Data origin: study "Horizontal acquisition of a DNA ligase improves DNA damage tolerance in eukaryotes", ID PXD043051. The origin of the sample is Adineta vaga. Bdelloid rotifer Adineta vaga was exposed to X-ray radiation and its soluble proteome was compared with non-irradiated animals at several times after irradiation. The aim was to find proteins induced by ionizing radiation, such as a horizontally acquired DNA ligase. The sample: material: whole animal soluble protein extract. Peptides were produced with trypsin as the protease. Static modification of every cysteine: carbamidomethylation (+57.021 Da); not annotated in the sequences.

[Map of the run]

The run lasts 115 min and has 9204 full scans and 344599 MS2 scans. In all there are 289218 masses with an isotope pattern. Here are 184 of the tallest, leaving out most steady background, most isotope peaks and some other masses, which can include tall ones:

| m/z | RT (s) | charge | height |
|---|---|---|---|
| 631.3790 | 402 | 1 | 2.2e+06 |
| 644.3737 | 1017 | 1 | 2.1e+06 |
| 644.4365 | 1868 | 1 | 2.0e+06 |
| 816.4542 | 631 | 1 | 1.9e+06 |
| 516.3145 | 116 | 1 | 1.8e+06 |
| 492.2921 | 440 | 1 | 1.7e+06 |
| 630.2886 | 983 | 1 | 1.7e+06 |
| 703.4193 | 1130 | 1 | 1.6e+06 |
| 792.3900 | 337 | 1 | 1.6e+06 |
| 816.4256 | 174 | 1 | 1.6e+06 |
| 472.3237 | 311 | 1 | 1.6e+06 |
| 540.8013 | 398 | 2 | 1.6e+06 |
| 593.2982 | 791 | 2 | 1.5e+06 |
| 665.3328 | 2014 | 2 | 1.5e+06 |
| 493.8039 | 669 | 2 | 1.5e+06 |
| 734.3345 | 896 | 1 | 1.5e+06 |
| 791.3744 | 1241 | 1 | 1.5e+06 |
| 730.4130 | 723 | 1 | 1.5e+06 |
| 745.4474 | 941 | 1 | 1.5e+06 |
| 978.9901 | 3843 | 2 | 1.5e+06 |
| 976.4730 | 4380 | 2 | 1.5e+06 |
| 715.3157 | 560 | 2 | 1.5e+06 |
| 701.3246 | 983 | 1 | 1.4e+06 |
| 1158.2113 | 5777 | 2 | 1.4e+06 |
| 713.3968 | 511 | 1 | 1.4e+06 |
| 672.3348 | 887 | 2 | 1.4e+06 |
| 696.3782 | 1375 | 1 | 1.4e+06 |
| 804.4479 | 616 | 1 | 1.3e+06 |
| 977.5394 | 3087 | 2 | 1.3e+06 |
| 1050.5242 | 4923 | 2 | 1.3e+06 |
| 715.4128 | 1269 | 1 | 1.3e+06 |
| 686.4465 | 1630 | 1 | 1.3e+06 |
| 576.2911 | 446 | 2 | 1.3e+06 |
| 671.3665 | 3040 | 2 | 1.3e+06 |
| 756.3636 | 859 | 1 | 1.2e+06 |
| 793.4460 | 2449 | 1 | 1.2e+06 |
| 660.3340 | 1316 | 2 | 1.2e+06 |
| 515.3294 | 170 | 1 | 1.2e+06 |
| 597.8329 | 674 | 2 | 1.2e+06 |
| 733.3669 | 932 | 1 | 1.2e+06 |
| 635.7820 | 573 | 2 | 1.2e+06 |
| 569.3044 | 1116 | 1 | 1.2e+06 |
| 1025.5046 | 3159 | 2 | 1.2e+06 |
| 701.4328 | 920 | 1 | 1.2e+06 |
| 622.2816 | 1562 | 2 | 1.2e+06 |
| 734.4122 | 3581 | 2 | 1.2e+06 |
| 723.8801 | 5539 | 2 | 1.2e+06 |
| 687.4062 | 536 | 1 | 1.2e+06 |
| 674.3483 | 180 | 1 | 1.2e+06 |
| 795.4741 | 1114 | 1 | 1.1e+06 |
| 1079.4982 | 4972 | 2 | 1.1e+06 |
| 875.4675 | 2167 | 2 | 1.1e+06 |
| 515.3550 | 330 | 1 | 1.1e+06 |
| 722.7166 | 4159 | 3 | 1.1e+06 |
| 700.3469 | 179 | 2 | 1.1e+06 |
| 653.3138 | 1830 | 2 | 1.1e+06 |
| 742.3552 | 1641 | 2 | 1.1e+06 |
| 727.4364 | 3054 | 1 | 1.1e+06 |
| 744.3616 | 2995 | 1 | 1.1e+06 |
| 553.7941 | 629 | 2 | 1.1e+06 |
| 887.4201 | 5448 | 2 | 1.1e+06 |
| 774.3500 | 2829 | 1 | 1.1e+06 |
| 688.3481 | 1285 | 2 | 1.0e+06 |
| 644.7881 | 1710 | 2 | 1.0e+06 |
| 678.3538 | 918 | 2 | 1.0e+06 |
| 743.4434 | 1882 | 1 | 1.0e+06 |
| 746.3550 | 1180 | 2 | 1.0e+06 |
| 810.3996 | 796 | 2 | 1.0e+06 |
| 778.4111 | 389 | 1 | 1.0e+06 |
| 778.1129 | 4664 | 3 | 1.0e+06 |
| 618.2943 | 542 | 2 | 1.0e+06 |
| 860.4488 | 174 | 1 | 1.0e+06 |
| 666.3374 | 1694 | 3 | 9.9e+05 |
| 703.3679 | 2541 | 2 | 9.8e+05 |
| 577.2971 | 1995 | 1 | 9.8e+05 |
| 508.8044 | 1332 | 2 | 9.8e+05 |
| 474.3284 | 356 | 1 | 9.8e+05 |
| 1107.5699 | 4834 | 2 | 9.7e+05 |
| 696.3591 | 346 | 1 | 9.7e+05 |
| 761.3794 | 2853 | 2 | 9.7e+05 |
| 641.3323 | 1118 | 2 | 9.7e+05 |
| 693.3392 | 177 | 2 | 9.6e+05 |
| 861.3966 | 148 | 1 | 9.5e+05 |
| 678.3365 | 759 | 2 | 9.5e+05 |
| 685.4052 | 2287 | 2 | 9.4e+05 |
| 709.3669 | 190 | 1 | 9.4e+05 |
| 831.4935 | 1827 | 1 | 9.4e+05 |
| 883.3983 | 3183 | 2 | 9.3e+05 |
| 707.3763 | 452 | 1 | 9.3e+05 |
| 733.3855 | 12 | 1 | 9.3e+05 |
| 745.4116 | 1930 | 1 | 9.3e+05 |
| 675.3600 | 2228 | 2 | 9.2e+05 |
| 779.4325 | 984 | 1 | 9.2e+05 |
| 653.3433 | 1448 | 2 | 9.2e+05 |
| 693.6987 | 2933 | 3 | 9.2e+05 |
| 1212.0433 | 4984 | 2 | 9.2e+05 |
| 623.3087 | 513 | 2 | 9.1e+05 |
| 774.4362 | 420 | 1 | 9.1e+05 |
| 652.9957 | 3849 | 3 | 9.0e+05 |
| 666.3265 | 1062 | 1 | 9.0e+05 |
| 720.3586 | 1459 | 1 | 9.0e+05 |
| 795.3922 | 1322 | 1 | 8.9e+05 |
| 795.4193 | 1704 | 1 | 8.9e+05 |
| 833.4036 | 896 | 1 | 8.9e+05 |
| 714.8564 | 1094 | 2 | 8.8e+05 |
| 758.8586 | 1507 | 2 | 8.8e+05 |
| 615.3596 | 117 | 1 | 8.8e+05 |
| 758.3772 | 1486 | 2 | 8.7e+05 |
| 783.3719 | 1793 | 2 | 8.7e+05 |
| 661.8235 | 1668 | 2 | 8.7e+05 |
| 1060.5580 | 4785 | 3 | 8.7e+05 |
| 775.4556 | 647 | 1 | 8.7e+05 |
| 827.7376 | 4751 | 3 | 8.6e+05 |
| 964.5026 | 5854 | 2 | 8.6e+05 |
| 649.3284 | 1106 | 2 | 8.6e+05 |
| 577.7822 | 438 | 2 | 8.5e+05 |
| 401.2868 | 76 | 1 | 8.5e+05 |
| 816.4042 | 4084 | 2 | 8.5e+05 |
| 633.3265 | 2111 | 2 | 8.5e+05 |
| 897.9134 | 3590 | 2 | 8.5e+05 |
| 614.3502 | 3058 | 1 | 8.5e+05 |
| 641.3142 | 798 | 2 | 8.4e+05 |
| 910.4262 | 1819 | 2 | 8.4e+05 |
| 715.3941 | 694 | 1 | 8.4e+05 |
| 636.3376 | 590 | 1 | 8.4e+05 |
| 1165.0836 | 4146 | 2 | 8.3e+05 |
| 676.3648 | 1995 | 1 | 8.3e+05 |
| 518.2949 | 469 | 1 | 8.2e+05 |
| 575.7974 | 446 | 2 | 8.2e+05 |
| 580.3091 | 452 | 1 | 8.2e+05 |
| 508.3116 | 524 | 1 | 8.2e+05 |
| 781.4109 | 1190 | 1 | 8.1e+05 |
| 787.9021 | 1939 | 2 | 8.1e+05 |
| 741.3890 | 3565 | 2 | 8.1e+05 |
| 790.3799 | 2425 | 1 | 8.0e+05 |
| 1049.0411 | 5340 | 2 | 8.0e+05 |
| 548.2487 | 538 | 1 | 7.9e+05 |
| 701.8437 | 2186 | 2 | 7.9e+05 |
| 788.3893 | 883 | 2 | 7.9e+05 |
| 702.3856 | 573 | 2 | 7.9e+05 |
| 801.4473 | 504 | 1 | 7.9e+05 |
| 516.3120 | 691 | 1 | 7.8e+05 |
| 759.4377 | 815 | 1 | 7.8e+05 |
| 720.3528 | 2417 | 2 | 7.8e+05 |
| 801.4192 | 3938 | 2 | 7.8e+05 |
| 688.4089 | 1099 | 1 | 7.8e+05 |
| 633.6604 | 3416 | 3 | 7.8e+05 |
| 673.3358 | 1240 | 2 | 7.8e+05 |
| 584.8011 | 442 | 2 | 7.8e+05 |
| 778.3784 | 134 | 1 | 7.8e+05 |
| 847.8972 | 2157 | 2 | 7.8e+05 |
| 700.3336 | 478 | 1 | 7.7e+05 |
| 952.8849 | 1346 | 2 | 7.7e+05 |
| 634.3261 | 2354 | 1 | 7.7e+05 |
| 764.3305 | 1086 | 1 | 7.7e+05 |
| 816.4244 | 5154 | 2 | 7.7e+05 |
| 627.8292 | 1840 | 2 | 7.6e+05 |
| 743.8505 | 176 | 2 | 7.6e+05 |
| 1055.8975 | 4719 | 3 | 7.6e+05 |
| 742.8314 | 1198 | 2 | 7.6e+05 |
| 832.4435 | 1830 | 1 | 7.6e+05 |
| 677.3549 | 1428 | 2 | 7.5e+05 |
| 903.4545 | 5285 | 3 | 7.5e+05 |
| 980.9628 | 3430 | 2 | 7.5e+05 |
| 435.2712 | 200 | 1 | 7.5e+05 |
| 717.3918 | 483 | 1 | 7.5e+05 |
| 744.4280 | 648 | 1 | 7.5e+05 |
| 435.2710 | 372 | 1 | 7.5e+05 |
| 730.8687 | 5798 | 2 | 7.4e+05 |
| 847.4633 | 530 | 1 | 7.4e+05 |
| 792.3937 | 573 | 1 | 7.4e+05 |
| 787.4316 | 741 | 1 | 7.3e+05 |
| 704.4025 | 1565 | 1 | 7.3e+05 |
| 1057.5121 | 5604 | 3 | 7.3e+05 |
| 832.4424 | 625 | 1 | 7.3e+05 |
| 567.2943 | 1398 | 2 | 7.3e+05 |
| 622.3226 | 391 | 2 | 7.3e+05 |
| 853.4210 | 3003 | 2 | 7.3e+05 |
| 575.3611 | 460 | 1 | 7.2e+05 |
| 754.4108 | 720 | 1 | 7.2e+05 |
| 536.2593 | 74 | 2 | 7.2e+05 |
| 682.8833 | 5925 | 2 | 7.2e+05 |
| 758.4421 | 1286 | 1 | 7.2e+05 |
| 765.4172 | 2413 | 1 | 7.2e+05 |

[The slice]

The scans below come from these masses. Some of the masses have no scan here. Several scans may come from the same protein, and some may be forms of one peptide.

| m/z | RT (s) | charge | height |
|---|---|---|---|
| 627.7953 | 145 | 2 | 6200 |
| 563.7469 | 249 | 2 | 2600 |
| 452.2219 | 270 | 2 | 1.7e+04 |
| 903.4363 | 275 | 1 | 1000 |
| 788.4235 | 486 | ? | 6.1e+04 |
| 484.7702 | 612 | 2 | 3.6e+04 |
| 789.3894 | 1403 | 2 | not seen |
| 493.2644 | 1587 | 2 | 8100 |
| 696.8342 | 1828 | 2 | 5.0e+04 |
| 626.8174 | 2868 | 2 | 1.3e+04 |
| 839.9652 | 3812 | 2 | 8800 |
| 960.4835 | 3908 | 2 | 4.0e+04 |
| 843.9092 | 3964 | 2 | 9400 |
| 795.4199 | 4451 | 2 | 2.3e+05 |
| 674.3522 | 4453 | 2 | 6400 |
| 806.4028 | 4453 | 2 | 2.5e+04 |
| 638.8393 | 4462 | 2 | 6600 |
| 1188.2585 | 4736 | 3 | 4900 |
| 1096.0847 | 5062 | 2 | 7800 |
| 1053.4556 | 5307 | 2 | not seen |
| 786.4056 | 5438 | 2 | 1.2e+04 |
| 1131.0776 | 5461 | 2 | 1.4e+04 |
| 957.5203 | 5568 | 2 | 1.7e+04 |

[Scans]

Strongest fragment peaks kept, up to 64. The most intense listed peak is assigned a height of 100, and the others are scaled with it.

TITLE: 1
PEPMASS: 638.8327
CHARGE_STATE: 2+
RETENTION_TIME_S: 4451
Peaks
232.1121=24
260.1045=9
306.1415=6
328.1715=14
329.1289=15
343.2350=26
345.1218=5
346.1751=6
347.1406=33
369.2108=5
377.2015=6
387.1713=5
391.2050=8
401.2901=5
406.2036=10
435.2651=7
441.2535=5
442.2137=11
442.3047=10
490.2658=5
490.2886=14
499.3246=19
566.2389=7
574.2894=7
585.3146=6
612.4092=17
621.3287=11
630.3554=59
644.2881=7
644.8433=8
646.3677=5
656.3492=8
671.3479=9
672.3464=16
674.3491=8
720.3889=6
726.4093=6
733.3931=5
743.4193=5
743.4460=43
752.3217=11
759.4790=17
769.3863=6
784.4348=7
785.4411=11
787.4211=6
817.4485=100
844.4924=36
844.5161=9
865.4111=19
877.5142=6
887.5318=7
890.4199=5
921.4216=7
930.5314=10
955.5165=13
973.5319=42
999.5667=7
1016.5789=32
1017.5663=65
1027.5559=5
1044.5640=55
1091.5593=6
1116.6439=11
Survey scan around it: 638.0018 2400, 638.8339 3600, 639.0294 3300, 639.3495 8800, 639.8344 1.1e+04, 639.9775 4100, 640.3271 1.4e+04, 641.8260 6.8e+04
Peptide call: CVSLPVMITEK - 99%
Assignments: 232.1121: a2; 260.1045: b2; 328.1715: int. PVM; 329.1289: b3-H2O; 347.1406: b3; 377.2015: y3; 441.2535: int. LPVM; 442.2137: b4-H2O; 490.2886: y4; 621.3287: y5; 656.3492: b6; 671.3479: int. PVMITE; 720.3889: y6; 769.3863: b7-H2O; 817.4485: y7; 930.5314: y8; 999.5667: y9-H2O; 1017.5663: y9; 1116.6439: y10

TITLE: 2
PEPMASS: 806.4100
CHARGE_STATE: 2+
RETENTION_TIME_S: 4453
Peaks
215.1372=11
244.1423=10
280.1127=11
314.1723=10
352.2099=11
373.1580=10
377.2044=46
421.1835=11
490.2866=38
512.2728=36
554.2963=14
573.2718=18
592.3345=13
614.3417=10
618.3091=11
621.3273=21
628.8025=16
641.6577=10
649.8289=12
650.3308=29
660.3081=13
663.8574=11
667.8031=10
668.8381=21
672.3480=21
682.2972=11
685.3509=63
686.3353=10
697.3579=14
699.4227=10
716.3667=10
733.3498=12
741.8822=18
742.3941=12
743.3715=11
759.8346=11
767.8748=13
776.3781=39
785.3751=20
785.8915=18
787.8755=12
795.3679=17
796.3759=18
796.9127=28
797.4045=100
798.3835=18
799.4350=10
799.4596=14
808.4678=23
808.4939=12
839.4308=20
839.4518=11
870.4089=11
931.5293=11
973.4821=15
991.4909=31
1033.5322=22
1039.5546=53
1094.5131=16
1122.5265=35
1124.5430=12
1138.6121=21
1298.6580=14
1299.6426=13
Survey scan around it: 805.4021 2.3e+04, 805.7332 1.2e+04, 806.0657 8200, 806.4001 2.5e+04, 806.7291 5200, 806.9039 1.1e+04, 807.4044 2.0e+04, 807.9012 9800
Peptide call: no reliable match

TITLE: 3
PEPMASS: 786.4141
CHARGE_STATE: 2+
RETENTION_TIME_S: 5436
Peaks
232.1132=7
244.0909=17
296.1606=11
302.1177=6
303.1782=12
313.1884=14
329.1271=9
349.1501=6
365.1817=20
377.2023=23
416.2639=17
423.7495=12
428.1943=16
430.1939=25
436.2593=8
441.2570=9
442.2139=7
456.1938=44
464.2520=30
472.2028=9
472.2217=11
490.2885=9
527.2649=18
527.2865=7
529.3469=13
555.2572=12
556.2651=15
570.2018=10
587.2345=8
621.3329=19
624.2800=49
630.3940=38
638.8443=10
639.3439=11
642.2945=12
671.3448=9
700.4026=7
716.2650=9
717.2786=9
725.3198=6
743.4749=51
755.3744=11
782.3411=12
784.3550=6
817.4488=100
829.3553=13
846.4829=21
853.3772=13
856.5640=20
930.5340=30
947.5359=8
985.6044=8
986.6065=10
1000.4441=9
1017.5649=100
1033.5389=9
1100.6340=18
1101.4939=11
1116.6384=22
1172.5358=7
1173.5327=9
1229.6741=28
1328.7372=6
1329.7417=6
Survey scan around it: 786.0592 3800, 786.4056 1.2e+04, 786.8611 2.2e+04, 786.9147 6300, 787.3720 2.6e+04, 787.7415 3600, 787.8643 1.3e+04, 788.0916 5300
Relative to scan 1, the neutral mass is about 295.16 Da heavier. Shared peaks include scan 1's y3, y4, y5, y7, y8, y9 and y10. Moved by the same mass: scan 1's b2 to 555.2572 (b5 here), b3 to 642.2945 (b6 here).
Peptide call: [-18.0106]-ELACVSLPVMITEK - 75%
Assignments: 296.1606: b3; 377.2023: y3; 428.1943: a4; 441.2570: int. LPVM; 456.1938: b4; 490.2885: y4; 527.2649: a5; 555.2572: b5; 621.3329: y5; 624.2800: b6-H2O; 638.8443: y11²⁺; 639.3439: y11²⁺ iso1; 642.2945: b6; 671.3448: int. PVMITE; 755.3744: b7; 817.4488: y7; 930.5340: y8; 1017.5649: y9; 1116.6384: y10

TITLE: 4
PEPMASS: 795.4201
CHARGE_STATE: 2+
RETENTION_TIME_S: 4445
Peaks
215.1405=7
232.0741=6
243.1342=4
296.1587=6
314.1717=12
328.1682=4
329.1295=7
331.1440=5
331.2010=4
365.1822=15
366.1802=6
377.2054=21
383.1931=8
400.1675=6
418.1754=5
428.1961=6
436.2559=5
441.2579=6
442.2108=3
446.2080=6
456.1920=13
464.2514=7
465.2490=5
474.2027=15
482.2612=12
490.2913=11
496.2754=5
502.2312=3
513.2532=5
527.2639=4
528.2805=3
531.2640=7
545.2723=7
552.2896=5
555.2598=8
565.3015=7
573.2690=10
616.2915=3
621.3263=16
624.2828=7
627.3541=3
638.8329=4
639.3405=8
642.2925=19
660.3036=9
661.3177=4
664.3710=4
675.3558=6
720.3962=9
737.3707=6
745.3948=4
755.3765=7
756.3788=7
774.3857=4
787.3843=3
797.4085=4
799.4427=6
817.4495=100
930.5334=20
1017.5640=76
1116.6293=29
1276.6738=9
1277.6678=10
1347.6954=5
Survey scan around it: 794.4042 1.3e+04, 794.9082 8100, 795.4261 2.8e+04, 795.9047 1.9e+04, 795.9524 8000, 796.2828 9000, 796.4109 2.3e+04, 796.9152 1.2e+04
Against scan 1, the neutral mass is about 313.17 Da heavier. Recurring here: scan 1's y3, y4, y5, y6, y7, y8, y9 and y10. Moved by the same mass: scan 1's b2 to 573.2690 (b5 here), b3 to 660.3036 (b6 here).
Peptide call: ELACVSLPVMITEK - 99%
Assignments: 215.1405: a2; 232.0741: int. AC; 243.1342: b2; 296.1587: b3-H2O; 314.1717: b3; 328.1682: int. PVM; 331.1440: int. ACV; 377.2054: y3; 418.1754: int. ACVS; 446.2080: a4; 456.1920: b4-H2O; 474.2027: b4; 490.2913: y4; 545.2723: a5; 555.2598: b5-H2O; 573.2690: b5; 621.3263: y5; 638.8329: y11²⁺; 642.2925: b6-H2O; 660.3036: b6; 720.3962: y6; 755.3765: b7-H2O; 799.4427: y7-H2O; 817.4495: y7; 930.5334: y8; 1017.5640: y9; 1116.6293: y10; 1276.6738: y11; 1277.6678: y11 iso1; 1347.6954: y12

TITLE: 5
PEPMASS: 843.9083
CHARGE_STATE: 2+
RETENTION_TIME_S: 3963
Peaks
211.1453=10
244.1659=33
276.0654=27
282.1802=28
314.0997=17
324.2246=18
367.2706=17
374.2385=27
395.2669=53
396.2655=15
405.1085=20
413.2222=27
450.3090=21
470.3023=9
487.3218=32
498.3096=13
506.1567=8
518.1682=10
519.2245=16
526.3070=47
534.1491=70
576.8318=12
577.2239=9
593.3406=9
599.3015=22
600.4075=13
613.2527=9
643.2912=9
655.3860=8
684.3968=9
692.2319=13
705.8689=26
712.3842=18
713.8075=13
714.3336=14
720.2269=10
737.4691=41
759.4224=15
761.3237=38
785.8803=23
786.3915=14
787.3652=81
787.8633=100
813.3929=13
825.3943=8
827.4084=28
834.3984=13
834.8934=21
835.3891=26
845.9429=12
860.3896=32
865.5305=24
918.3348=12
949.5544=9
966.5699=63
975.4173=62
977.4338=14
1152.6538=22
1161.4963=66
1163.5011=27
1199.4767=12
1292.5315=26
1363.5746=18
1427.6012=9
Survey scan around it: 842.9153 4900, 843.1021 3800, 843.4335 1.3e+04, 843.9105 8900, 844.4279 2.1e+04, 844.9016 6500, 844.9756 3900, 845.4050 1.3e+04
Peptide call: IPLAMWDVNQCDPK - 99%
Assignments: 211.1453: b2; 244.1659: y2; 282.1802: int. PLA; 324.2246: b3; 367.2706: a4; 395.2669: b4; 413.2222: int. PLAM; 498.3096: a5; 518.1682: int. NQCD; 519.2245: y4; 526.3070: b5; 599.3015: int. PLAMW; 712.3842: b6; 761.3237: y6; 787.3652: y13²⁺; 787.8633: y13²⁺ iso1; 827.4084: b7; 834.8934: p-H2O²⁺; 835.3891: p-NH3²⁺; 860.3896: y7; 975.4173: y8; 1161.4963: y9; 1292.5315: y10; 1363.5746: y11

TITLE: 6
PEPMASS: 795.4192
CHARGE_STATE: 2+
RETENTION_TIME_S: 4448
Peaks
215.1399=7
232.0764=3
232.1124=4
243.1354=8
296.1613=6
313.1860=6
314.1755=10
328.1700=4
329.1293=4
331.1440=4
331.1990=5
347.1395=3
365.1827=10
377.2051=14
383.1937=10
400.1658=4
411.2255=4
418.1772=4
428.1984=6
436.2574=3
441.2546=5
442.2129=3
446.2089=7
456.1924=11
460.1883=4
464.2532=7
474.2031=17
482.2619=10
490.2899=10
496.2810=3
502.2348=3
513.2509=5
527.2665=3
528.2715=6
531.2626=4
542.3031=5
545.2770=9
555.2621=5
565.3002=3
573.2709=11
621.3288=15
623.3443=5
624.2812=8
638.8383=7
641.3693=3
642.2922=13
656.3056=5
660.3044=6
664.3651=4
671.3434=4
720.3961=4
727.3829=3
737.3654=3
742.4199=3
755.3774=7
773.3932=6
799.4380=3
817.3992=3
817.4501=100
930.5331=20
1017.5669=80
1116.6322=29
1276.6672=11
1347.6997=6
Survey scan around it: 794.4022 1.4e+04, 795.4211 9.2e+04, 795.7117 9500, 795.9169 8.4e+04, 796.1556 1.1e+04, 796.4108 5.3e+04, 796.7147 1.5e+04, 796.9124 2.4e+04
The same precursor as scan 4 and at about the same time. Recurring here: scan 4's y6, y7, y8, y9, y10, y11, y11²⁺ and y12.
Peptide call: ELACVSLPVMITEK - 99%
Assignments: 215.1399: a2; 232.0764: int. AC; 243.1354: b2; 296.1613: b3-H2O; 314.1755: b3; 328.1700: int. PVM; 329.1293: int. CVS-H2O; 331.1440: int. ACV; 347.1395: int. CVS; 377.2051: y3; 418.1772: int. ACVS; 441.2546: int. LPVM; 446.2089: a4; 456.1924: b4-H2O; 474.2031: b4; 490.2899: y4; 542.3031: int. PVMIT; 545.2770: a5; 555.2621: b5-H2O; 573.2709: b5; 621.3288: y5; 638.8383: y11²⁺; 642.2922: b6-H2O; 660.3044: b6; 671.3434: int. PVMITE; 720.3961: y6; 755.3774: b7-H2O; 773.3932: b7; 799.4380: y7-H2O; 817.4501: y7; 930.5331: y8; 1017.5669: y9; 1116.6322: y10; 1276.6672: y11; 1347.6997: y12

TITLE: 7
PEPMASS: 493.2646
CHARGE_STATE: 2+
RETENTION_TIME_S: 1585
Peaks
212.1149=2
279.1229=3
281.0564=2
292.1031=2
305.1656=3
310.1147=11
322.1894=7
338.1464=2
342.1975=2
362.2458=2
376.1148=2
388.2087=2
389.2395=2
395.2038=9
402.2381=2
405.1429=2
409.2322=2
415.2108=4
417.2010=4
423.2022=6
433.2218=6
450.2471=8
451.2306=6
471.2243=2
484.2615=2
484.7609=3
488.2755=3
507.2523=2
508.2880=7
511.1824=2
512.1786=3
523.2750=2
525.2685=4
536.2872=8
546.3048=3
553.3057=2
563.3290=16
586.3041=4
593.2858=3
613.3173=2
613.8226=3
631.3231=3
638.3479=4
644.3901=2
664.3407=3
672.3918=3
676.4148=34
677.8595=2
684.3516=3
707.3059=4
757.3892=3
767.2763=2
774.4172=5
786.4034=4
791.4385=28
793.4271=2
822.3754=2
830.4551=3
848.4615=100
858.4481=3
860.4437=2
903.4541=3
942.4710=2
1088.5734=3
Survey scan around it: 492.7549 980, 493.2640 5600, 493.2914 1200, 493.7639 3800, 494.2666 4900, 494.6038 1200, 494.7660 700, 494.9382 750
Peptide call: HGDIIQFR - 99%
Assignments: 292.1031: b3-H2O; 305.1656: y2-NH3; 310.1147: b3; 322.1894: y2; 395.2038: a4; 423.2022: b4; 433.2218: y3-NH3; 450.2471: y3; 484.2615: p-H2O²⁺; 508.2880: a5; 536.2872: b5; 546.3048: y4-NH3; 563.3290: y4; 664.3407: b6; 676.4148: y5; 774.4172: y6-NH3; 791.4385: y6; 830.4551: y7-H2O; 848.4615: y7

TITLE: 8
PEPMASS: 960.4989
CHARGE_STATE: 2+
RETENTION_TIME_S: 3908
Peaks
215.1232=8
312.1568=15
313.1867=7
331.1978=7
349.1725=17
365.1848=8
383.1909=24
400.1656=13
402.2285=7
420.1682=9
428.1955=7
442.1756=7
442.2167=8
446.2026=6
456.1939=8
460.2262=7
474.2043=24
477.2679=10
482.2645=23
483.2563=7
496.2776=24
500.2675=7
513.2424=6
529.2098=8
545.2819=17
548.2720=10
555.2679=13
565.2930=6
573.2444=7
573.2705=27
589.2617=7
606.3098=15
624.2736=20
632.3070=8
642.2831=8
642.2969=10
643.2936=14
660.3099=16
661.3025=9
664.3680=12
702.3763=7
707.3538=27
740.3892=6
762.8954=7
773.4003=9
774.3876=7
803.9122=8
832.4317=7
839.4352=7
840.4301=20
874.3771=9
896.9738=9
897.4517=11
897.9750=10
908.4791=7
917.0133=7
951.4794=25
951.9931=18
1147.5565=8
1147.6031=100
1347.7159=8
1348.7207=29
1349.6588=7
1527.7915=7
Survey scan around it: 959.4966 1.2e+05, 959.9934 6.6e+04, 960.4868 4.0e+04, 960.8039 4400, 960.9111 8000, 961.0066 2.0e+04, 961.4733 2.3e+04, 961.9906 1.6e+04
Against scan 4, this peptide measures about 330.16 Da heavier. Recurring here: scan 4's b4, b5 and b6. Moved by the same mass, divided by the ion's charge: that scan's y3 to 707.3538 (y6 here), y5 to 951.4794 (y8 here), y7 to 1147.6031 (y10 here), y9 to 1347.7159 (y12 here), y11²⁺ to 803.9122 (y14²⁺ here).
Peptide call: ELACVSLPVMITEKDSK - 99%
Assignments: 349.1725: y3; 456.1939: b4-H2O; 460.2262: int. CVSL; 474.2043: b4; 477.2679: y4; 555.2679: b5-H2O; 565.2930: y10-H2O²⁺; 573.2705: b5; 606.3098: y5; 632.3070: a6; 642.2969: b6-H2O; 660.3099: b6; 707.3538: y6; 773.4003: b7; 803.9122: y14²⁺; 839.4352: y15²⁺; 951.4794: y8; 951.9931: p-NH3²⁺; 1147.6031: y10; 1347.7159: y12

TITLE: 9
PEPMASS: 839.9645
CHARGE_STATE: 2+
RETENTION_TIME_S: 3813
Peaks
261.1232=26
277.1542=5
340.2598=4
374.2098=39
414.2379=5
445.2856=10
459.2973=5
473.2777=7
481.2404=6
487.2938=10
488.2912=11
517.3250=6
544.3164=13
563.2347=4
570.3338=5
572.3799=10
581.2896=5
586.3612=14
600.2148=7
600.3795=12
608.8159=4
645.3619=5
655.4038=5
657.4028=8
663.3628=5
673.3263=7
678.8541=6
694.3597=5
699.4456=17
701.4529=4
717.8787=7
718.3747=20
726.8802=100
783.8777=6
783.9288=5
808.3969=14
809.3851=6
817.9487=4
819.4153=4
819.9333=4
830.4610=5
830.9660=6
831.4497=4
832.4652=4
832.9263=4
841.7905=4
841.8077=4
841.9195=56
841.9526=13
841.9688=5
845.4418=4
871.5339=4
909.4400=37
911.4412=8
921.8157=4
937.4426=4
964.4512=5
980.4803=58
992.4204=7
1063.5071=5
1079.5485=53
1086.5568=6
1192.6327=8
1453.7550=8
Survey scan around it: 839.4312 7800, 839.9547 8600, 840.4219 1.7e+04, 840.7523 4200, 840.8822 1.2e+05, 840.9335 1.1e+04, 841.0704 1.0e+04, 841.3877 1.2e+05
Peptide call: LLPYLVATNNVNYGK - 99%
Assignments: 261.1232: int. PY; 277.1542: int. YL; 374.2098: int. LPY; 459.2973: a4; 473.2777: int. PYLV; 481.2404: y4; 487.2938: b4; 544.3164: int. PYLVA; 572.3799: a5; 600.3795: b5; 645.3619: int. PYLVAT; 694.3597: y6; 699.4456: b6; 717.8787: y13-H2O²⁺; 718.3747: y13-NH3²⁺; 726.8802: y13²⁺; 808.3969: y7; 830.9660: p-H2O²⁺; 831.4497: p-NH3²⁺; 871.5339: b8; 909.4400: y8; 980.4803: y9; 1079.5485: y10; 1192.6327: y11

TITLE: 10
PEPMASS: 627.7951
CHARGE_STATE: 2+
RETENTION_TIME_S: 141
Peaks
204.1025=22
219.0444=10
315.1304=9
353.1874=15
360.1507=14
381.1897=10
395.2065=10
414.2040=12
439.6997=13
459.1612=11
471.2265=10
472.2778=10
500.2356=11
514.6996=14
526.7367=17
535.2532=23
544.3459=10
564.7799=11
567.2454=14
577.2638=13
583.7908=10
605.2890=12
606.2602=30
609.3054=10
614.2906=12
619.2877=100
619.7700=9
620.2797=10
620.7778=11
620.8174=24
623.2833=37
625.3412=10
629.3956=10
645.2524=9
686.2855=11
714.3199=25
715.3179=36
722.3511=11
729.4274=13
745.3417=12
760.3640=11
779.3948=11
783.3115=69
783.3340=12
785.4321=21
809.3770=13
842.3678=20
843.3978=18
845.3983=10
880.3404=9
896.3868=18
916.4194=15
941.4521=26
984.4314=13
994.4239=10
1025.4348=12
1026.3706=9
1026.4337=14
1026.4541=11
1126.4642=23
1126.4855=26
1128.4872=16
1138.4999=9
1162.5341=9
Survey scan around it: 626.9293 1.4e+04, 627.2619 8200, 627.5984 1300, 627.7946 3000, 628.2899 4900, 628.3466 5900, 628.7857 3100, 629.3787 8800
Peptide call: KTEICQTCSK - 99%
Assignments: 439.6997: y7-H2O²⁺; 472.2778: b4; 606.2602: y5-NH3; 614.2906: b5-H2O; 619.2877: p-NH3²⁺; 623.2833: y5; 760.3640: b6; 783.3115: y6; 843.3978: b7-H2O; 896.3868: y7; 1025.4348: y8; 1026.4337: y8 iso1; 1126.4855: y9

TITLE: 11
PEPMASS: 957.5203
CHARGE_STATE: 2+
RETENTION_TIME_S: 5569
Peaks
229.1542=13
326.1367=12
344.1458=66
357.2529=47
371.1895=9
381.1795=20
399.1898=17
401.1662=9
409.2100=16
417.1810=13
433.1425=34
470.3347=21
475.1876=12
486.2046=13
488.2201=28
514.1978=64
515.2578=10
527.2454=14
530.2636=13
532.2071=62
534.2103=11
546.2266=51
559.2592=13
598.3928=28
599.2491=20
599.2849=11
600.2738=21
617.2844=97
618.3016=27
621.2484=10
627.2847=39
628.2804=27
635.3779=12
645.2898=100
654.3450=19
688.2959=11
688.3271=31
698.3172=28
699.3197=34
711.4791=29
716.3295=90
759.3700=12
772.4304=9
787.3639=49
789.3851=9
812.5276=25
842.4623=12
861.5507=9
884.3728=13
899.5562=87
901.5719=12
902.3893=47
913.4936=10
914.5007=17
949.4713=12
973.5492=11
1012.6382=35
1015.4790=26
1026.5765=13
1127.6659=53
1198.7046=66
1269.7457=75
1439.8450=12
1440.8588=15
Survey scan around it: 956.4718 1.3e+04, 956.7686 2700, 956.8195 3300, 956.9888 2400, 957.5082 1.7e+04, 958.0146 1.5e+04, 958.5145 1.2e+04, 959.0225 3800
Peptide call: EVDMGIAADISTLQILPK - 99%
Assignments: 326.1367: b3-H2O; 344.1458: b3; 357.2529: y3; 417.1810: int. DMGI; 470.3347: y4; 475.1876: b4; 514.1978: b5-H2O; 532.2071: b5; 598.3928: y5; 627.2847: b6-H2O; 635.3779: y12²⁺; 645.2898: b6; 698.3172: b7-H2O; 711.4791: y6; 716.3295: b7; 759.3700: a8; 787.3639: b8; 812.5276: y7; 884.3728: b9-H2O; 899.5562: y8; 902.3893: b9; 1012.6382: y9; 1015.4790: b10; 1127.6659: y10; 1198.7046: y11; 1269.7457: y12; 1439.8450: y14; 1440.8588: y14 iso1

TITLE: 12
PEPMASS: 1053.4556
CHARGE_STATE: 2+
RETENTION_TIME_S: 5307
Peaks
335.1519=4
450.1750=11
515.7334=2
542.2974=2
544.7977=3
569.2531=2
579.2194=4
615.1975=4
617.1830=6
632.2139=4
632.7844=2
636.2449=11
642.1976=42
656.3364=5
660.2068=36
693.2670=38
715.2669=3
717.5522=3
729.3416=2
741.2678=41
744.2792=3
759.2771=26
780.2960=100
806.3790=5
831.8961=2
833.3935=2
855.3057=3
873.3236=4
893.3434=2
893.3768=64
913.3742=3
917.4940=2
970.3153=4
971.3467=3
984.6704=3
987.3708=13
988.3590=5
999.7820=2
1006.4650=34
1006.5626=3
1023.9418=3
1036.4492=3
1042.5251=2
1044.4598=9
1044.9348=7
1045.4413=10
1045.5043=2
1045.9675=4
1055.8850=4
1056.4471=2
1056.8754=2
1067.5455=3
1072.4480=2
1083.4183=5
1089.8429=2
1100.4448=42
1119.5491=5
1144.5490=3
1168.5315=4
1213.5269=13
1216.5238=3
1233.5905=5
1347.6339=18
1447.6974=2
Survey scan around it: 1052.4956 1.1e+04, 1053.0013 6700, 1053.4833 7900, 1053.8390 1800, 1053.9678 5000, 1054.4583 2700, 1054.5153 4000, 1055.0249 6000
Peptide call: not identified

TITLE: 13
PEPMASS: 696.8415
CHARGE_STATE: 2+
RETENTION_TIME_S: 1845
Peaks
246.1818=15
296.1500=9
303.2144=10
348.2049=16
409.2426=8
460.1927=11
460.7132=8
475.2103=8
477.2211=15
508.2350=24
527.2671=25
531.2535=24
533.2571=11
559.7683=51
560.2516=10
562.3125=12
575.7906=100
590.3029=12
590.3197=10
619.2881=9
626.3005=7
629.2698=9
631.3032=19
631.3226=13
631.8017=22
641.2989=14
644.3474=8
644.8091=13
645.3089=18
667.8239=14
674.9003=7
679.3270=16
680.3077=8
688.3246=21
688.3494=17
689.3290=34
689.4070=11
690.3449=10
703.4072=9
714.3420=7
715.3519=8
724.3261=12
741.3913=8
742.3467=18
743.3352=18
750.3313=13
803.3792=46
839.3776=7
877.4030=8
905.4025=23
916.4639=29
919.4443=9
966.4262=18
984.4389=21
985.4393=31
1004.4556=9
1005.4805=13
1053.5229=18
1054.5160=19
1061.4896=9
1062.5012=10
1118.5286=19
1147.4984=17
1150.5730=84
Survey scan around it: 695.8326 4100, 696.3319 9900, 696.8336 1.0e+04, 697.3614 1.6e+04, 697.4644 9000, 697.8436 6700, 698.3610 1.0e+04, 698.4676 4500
Peptide call: NQPHICSFYVK - 99%
Assignments: 246.1818: y2; 348.2049: int. PHI; 409.2426: y3; 460.1927: b4-NH3; 477.2211: b4; 508.2350: int. PHIC; 527.2671: y8²⁺; 562.3125: a5; 575.7906: y9²⁺; 590.3029: b5; 631.3032: y10-NH3²⁺; 631.8017: y10-NH3²⁺ iso1; 688.3246: p-NH3²⁺; 750.3313: b6; 803.3792: y6; 916.4639: y7; 966.4262: b8-H2O; 984.4389: b8; 1053.5229: y8; 1147.4984: b9; 1150.5730: y9

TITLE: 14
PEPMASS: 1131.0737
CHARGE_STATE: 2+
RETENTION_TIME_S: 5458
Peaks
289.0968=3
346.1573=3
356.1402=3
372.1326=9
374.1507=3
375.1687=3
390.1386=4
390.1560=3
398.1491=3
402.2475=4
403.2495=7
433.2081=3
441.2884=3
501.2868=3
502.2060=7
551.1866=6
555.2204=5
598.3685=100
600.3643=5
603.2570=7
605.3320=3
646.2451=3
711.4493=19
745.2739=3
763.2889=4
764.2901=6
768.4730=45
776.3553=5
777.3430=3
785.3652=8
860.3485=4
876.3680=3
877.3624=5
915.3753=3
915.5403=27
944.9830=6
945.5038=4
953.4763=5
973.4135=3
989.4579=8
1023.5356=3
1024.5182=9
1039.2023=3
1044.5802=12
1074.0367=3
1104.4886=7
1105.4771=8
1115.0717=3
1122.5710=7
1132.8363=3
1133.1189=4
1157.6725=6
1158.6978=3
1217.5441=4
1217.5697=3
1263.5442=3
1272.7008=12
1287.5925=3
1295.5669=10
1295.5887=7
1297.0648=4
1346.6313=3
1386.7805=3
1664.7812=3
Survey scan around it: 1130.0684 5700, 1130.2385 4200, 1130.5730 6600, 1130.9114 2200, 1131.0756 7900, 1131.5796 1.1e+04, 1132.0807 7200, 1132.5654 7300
Peptide call: NVCQTCLLDLEFGLPVQVR - 99%
Assignments: 289.0968: int. CQ; 346.1573: a3; 356.1402: b3-H2O; 374.1507: b3; 375.1687: int. TCL; 402.2475: y3; 502.2060: b4; 598.3685: y5; 603.2570: b5; 711.4493: y6; 745.2739: b6-H2O; 763.2889: b6; 768.4730: y7; 876.3680: b7; 915.5403: y8; 989.4579: b8; 1024.5182: y17²⁺; 1044.5802: y9; 1104.4886: b9; 1122.5710: p-NH3²⁺; 1157.6725: y10; 1217.5697: b10; 1272.7008: y11; 1346.6313: b11

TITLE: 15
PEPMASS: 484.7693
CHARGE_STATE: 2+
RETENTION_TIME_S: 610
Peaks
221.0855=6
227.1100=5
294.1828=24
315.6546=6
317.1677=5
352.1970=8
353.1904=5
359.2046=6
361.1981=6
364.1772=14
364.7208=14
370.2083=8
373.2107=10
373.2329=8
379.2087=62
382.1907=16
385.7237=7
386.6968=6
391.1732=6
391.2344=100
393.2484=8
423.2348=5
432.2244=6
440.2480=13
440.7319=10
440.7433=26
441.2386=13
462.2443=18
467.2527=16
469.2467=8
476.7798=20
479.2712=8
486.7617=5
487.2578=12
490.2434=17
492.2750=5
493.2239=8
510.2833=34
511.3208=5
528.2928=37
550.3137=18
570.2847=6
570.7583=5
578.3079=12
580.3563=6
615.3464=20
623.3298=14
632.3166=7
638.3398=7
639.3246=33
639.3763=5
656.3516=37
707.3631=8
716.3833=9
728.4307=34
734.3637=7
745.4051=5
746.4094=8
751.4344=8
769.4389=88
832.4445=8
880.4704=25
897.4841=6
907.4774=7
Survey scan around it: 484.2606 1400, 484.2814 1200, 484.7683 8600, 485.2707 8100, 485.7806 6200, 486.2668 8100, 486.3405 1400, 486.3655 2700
Peptide call: AQLQHPFK - 99%
Assignments: 294.1828: y2; 370.2083: int. QLQ; 379.2087: int. LQH; 382.1907: int. HPF; 391.2344: y3; 423.2348: b4-H2O; 440.7319: y7-NH3²⁺; 441.2386: b4; 510.2833: y4-H2O; 528.2928: y4; 550.3137: a5; 578.3079: b5; 639.3246: y5-NH3; 656.3516: y5; 769.4389: y6; 880.4704: y7-NH3; 897.4841: y7

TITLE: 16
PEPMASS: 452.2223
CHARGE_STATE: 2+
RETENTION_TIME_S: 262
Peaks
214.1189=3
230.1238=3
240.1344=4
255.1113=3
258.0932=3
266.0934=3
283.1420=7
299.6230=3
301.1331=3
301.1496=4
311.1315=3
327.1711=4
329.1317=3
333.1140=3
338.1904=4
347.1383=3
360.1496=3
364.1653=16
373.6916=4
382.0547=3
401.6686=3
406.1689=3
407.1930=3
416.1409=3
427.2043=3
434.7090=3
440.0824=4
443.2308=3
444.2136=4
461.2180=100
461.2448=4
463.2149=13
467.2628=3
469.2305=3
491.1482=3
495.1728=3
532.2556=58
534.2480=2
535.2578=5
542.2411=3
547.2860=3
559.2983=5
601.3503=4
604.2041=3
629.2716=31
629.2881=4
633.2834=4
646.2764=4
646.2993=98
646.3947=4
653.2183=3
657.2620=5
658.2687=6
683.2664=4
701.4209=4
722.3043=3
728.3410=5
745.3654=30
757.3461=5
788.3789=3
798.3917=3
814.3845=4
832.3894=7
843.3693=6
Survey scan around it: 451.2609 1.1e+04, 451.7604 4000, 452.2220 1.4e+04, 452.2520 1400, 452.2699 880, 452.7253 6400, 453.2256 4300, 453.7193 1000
Peptide call: ASVNAPCGK - 99%
Assignments: 214.1189: int. VN; 240.1344: b3-H2O; 258.0932: int. PC; 283.1420: int. NAP; 301.1496: int. SVN; 347.1383: y3-NH3; 364.1653: y3; 461.2180: y4; 532.2556: y5; 629.2716: y6-NH3; 646.2993: y6; 728.3410: y7-NH3; 745.3654: y7; 814.3845: y8-H2O

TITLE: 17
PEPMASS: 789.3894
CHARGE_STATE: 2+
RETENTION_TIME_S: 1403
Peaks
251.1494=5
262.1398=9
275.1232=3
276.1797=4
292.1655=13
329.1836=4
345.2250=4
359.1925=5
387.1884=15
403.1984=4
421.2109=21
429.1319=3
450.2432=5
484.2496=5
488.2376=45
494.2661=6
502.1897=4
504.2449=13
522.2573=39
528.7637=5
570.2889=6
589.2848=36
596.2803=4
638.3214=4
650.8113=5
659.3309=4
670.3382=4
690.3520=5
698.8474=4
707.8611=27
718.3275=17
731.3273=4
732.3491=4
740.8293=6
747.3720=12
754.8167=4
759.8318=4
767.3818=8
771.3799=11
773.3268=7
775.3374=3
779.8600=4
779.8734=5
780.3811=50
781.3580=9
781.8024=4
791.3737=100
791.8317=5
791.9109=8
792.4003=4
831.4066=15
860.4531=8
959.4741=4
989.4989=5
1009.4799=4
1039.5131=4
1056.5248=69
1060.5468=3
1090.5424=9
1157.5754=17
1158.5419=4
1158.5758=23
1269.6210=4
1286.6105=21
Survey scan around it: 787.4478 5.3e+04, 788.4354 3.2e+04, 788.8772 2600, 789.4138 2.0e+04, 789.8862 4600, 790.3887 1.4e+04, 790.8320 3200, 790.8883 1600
Peptide call: YKETPQLETPEDK - 99%
Assignments: 262.1398: y2; 292.1655: b2; 359.1925: int. KET; 403.1984: b3-H2O; 421.2109: b3; 488.2376: y4; 494.2661: a4; 504.2449: b4-H2O; 522.2573: b4; 528.7637: y9²⁺; 570.2889: y10-H2O²⁺; 589.2848: y5; 698.8474: y12-H2O²⁺; 707.8611: y12²⁺; 718.3275: y6; 747.3720: b6; 780.3811: p-H2O²⁺; 831.4066: y7; 860.4531: b7; 959.4741: y8; 989.4989: b8; 1039.5131: y9-NH3; 1056.5248: y9; 1090.5424: b9; 1157.5754: y10; 1158.5758: y10 iso1; 1286.6105: y11

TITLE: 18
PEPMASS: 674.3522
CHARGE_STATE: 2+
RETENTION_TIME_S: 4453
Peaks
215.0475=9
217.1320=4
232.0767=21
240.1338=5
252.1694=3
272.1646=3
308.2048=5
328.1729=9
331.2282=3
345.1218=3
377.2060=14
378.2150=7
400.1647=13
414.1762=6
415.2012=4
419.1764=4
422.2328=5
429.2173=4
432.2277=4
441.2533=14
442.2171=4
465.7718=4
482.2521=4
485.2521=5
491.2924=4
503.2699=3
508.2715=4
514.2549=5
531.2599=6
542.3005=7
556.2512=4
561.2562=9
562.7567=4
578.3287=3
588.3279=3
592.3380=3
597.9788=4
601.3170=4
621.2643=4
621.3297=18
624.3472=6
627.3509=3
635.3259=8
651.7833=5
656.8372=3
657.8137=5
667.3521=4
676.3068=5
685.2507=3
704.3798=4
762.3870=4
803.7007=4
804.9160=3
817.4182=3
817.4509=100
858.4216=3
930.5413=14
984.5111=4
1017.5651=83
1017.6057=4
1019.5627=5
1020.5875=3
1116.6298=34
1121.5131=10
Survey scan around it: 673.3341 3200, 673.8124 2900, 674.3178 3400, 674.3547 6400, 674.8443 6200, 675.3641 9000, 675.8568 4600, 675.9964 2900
Relative to scan 1, this peptide measures about 71.04 Da heavier. Shared peaks include that scan's y3, y5, y7, y8, y9 and y10.
Peptide call: ACVSLPVMITEK - 99%
Assignments: 232.0767: b2; 377.2060: y3; 400.1647: b4-H2O; 441.2533: int. LPVM; 465.7718: y8²⁺; 503.2699: a5; 531.2599: b5; 542.3005: int. PVMIT; 621.3297: y5; 817.4509: y7; 858.4216: b8; 930.5413: y8; 1017.5651: y9; 1116.6298: y10

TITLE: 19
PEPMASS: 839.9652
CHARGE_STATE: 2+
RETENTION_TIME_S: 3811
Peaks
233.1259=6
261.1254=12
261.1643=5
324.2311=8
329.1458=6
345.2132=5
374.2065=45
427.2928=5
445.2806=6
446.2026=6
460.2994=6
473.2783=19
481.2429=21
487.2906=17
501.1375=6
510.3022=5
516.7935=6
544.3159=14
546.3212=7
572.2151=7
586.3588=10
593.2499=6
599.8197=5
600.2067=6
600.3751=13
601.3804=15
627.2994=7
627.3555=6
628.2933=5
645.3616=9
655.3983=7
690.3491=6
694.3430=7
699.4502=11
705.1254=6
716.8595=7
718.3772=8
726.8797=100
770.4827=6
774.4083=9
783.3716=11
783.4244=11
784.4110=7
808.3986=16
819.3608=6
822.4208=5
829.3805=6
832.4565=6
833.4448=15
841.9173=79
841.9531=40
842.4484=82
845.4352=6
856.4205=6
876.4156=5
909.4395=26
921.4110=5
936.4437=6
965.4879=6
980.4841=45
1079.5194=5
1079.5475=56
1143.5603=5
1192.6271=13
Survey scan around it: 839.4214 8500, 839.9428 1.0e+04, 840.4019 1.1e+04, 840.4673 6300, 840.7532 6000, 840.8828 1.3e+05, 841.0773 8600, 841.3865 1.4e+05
Same precursor as scan 9 and at about the same time. Shared peaks include scan 9's y4, y6, y7, y8, y9, y10, y11 and y13²⁺.
Peptide call: LLPYLVATNNVNYGK - 99%
Assignments: 324.2311: b3; 374.2065: int. LPY; 473.2783: int. PYLV; 481.2429: y4; 487.2906: b4; 544.3159: int. PYLVA; 600.3751: b5; 645.3616: int. PYLVAT; 694.3430: y6; 699.4502: b6; 718.3772: y13-NH3²⁺; 726.8797: y13²⁺; 770.4827: b7; 774.4083: y14-H2O²⁺; 783.4244: y14²⁺; 808.3986: y7; 909.4395: y8; 980.4841: y9; 1079.5475: y10; 1192.6271: y11

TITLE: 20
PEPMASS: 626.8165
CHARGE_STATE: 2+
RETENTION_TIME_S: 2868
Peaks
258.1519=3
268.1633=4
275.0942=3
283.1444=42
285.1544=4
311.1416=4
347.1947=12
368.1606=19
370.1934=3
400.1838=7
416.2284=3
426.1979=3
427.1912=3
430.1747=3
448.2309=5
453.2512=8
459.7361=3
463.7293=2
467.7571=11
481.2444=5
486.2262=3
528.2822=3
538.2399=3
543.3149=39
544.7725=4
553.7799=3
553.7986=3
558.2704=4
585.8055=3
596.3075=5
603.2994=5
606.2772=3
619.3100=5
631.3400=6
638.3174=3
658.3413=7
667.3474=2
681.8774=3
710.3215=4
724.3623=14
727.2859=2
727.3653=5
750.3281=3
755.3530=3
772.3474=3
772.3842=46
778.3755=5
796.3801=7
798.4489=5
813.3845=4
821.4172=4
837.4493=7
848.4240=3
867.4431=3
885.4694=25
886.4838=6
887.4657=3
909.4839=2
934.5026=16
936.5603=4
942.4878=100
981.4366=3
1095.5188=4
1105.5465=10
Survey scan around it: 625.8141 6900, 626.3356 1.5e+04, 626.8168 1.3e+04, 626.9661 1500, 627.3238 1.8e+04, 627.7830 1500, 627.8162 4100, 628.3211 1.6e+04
Peptide call: FYGINDPVAEK - 99%
Assignments: 268.1633: int. PVA; 283.1444: a2; 285.1544: int. GIN; 311.1416: b2; 347.1947: y3; 368.1606: b3; 400.1838: int. GIND; 426.1979: int. NDPV; 453.2512: a4; 481.2444: b4; 543.3149: y5; 544.7725: y10-NH3²⁺; 658.3413: y6; 710.3215: b6; 755.3530: y7-NH3; 772.3842: y7; 885.4694: y8; 942.4878: y9; 1105.5465: y10

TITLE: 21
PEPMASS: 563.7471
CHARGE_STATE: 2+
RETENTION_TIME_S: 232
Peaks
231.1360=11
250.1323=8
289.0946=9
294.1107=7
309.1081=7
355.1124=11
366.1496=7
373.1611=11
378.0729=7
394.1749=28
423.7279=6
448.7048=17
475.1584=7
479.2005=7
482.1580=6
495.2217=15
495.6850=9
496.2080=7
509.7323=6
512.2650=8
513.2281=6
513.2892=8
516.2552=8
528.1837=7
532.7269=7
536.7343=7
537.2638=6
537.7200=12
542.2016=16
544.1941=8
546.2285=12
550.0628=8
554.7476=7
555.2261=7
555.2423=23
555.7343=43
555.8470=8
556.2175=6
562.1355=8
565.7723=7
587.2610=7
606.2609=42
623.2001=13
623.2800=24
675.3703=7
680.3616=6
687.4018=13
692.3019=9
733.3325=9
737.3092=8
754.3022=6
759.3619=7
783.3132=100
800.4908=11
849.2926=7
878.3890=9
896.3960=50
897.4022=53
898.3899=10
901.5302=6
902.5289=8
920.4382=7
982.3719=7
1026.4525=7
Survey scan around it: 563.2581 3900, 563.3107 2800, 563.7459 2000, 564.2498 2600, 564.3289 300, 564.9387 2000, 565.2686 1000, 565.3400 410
Compared with scan 10, this peptide measures about 128.10 Da lighter. Shared peaks include scan 10's y5, y6 and y7.
Peptide call: TEICQTCSK - 99%
Assignments: 394.1749: y3; 448.7048: y7²⁺; 495.2217: y4; 513.2281: y8²⁺; 554.7476: p-H2O²⁺; 555.2261: p-NH3²⁺; 606.2609: y5-NH3; 623.2800: y5; 733.3325: b6; 783.3132: y6; 878.3890: y7-H2O; 896.3960: y7; 897.4022: y7 iso1

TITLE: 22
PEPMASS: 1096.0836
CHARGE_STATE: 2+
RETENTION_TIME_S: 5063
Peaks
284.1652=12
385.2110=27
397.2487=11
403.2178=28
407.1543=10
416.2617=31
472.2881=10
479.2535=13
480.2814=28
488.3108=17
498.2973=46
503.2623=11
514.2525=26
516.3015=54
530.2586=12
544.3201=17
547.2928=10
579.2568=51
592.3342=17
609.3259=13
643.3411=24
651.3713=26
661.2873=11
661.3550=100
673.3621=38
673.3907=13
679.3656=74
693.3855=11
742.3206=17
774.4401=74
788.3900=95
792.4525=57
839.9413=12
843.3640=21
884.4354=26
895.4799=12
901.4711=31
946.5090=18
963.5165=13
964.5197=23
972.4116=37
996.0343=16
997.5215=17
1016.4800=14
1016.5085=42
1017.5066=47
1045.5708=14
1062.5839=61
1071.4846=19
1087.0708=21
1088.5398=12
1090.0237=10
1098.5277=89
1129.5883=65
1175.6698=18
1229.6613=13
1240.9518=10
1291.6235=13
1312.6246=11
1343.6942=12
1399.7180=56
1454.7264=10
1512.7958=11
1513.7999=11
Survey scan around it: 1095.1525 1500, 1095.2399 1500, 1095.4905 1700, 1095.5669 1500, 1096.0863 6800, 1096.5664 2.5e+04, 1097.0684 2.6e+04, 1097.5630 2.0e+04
Peptide call: TVTTLYIGNVIDIDEQQLR - 99%
Assignments: 284.1652: b3-H2O; 385.2110: b4-H2O; 403.2178: b4; 416.2617: y3; 479.2535: int. TTLY; 488.3108: a5; 498.2973: b5-H2O; 516.3015: b5; 544.3201: y4; 651.3713: a6; 661.3550: b6-H2O; 673.3621: y5; 679.3656: b6; 774.4401: b7-H2O; 788.3900: y6; 792.4525: b7; 884.4354: y7-NH3; 901.4711: y7; 963.5165: b9; 996.0343: y17²⁺; 1016.5085: y8; 1017.5066: y8 iso1; 1045.5708: y18²⁺; 1062.5839: b10; 1087.0708: p-H2O²⁺; 1129.5883: y9; 1175.6698: b11; 1399.7180: y12; 1512.7958: y13; 1513.7999: y13 iso1

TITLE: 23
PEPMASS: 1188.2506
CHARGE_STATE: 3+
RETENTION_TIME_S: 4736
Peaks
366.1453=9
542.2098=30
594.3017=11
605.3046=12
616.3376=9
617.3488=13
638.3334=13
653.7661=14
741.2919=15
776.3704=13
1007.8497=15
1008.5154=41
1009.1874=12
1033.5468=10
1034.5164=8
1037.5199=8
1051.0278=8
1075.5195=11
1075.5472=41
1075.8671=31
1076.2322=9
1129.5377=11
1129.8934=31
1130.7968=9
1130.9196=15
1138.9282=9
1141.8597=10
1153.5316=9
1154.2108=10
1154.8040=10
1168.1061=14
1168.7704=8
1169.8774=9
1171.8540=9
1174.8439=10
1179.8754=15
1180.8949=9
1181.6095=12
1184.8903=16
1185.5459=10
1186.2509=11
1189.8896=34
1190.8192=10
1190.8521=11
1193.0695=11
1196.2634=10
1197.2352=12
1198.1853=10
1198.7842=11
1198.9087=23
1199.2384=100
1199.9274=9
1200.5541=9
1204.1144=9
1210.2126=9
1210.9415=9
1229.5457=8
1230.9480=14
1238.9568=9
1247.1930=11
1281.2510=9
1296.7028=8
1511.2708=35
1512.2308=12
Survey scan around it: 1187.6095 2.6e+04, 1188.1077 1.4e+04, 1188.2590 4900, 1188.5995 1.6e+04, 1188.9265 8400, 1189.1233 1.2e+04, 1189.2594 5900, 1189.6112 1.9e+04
Peptide call: unassigned

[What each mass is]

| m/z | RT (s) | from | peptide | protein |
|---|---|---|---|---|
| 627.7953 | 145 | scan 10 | KTEICQTCSK | Pre-mRNA-splicing factor RBM22 (A0A814NN77) |
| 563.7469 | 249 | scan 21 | TEICQTCSK | Pre-mRNA-splicing factor RBM22 (A0A814NN77) |
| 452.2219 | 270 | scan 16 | ASVNAPCGK | a variant or close relative of MD-2-related lipid-recognition domain-containing protein (A0A815EZA8) |
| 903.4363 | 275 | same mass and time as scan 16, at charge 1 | ASVNAPCGK | a variant or close relative of MD-2-related lipid-recognition domain-containing protein (A0A815EZA8) |
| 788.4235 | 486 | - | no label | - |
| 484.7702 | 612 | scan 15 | AQLQHPFK | a variant or close relative of MD-2-related lipid-recognition domain-containing protein (A0A815EZA8) |
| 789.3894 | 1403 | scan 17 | YKETPQLETPEDK | a variant or close relative of Pre-mRNA-splicing factor RBM22 (A0A814NN77) |
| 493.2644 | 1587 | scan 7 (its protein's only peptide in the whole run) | HGDIIQFR | Uncharacterized protein (A0A815NV31) (rests on one peptide) |
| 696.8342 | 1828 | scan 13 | NQPHICSFYVK | Pre-mRNA-splicing factor RBM22 (A0A814NN77) |
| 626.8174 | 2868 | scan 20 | FYGINDPVAEK | Pre-mRNA-splicing factor RBM22 (A0A814NN77) |
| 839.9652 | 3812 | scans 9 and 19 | LLPYLVATNNVNYGK | 18S rRNA aminocarboxypropyltransferase (A0A816DNF8) |
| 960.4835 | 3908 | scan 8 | ELACVSLPVMITEKDSK | MD-2-related lipid-recognition domain-containing protein (A0A815EZA8) |
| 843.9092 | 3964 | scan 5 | IPLAMWDVNQCDPK | 18S rRNA aminocarboxypropyltransferase (A0A816DNF8) |
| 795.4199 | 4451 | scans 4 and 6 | ELACVSLPVMITEK | MD-2-related lipid-recognition domain-containing protein (A0A815EZA8) |
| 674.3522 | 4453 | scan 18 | ACVSLPVMITEK | MD-2-related lipid-recognition domain-containing protein (A0A815EZA8) |
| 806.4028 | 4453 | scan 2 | no label | - |
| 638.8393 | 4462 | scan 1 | CVSLPVMITEK | MD-2-related lipid-recognition domain-containing protein (A0A815EZA8) |
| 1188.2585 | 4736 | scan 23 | no label | - |
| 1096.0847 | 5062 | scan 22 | TVTTLYIGNVIDIDEQQLR | Pre-mRNA-splicing factor RBM22 (A0A814NN77) |
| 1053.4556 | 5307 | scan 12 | no label | - |
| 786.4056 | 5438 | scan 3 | [-18.0106]-ELACVSLPVMITEK (uncertain) | MD-2-related lipid-recognition domain-containing protein (A0A815EZA8), if the peptide is right |
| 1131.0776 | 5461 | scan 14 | NVCQTCLLDLEFGLPVQVR | a variant or close relative of Pre-mRNA-splicing factor RBM22 (A0A814NN77) |
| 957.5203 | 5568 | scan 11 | EVDMGIAADISTLQILPK | 18S rRNA aminocarboxypropyltransferase (A0A816DNF8) |

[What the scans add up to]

- Scans 1, 4, 6, 8, 15, 16 and 18: 6 peptides of MD-2-related lipid-recognition domain-containing protein (BJG266_LOCUS10222, A0A815EZA8, Adineta steineri) or of its close relatives. Scan 3 may belong here too.
- Scans 5, 9, 11 and 19: 3 peptides of 18S rRNA aminocarboxypropyltransferase (XAT740_LOCUS52533, A0A816DNF8, Adineta ricciae). These scans cover residues 184-201, 361-374 and 447-461 of its 572 residues.
- Scans 10, 13, 14, 17, 20, 21 and 22: 7 peptides of Pre-mRNA-splicing factor RBM22 (EDS130_LOCUS19566, A0A814NN77, Adineta ricciae) or of its close relatives.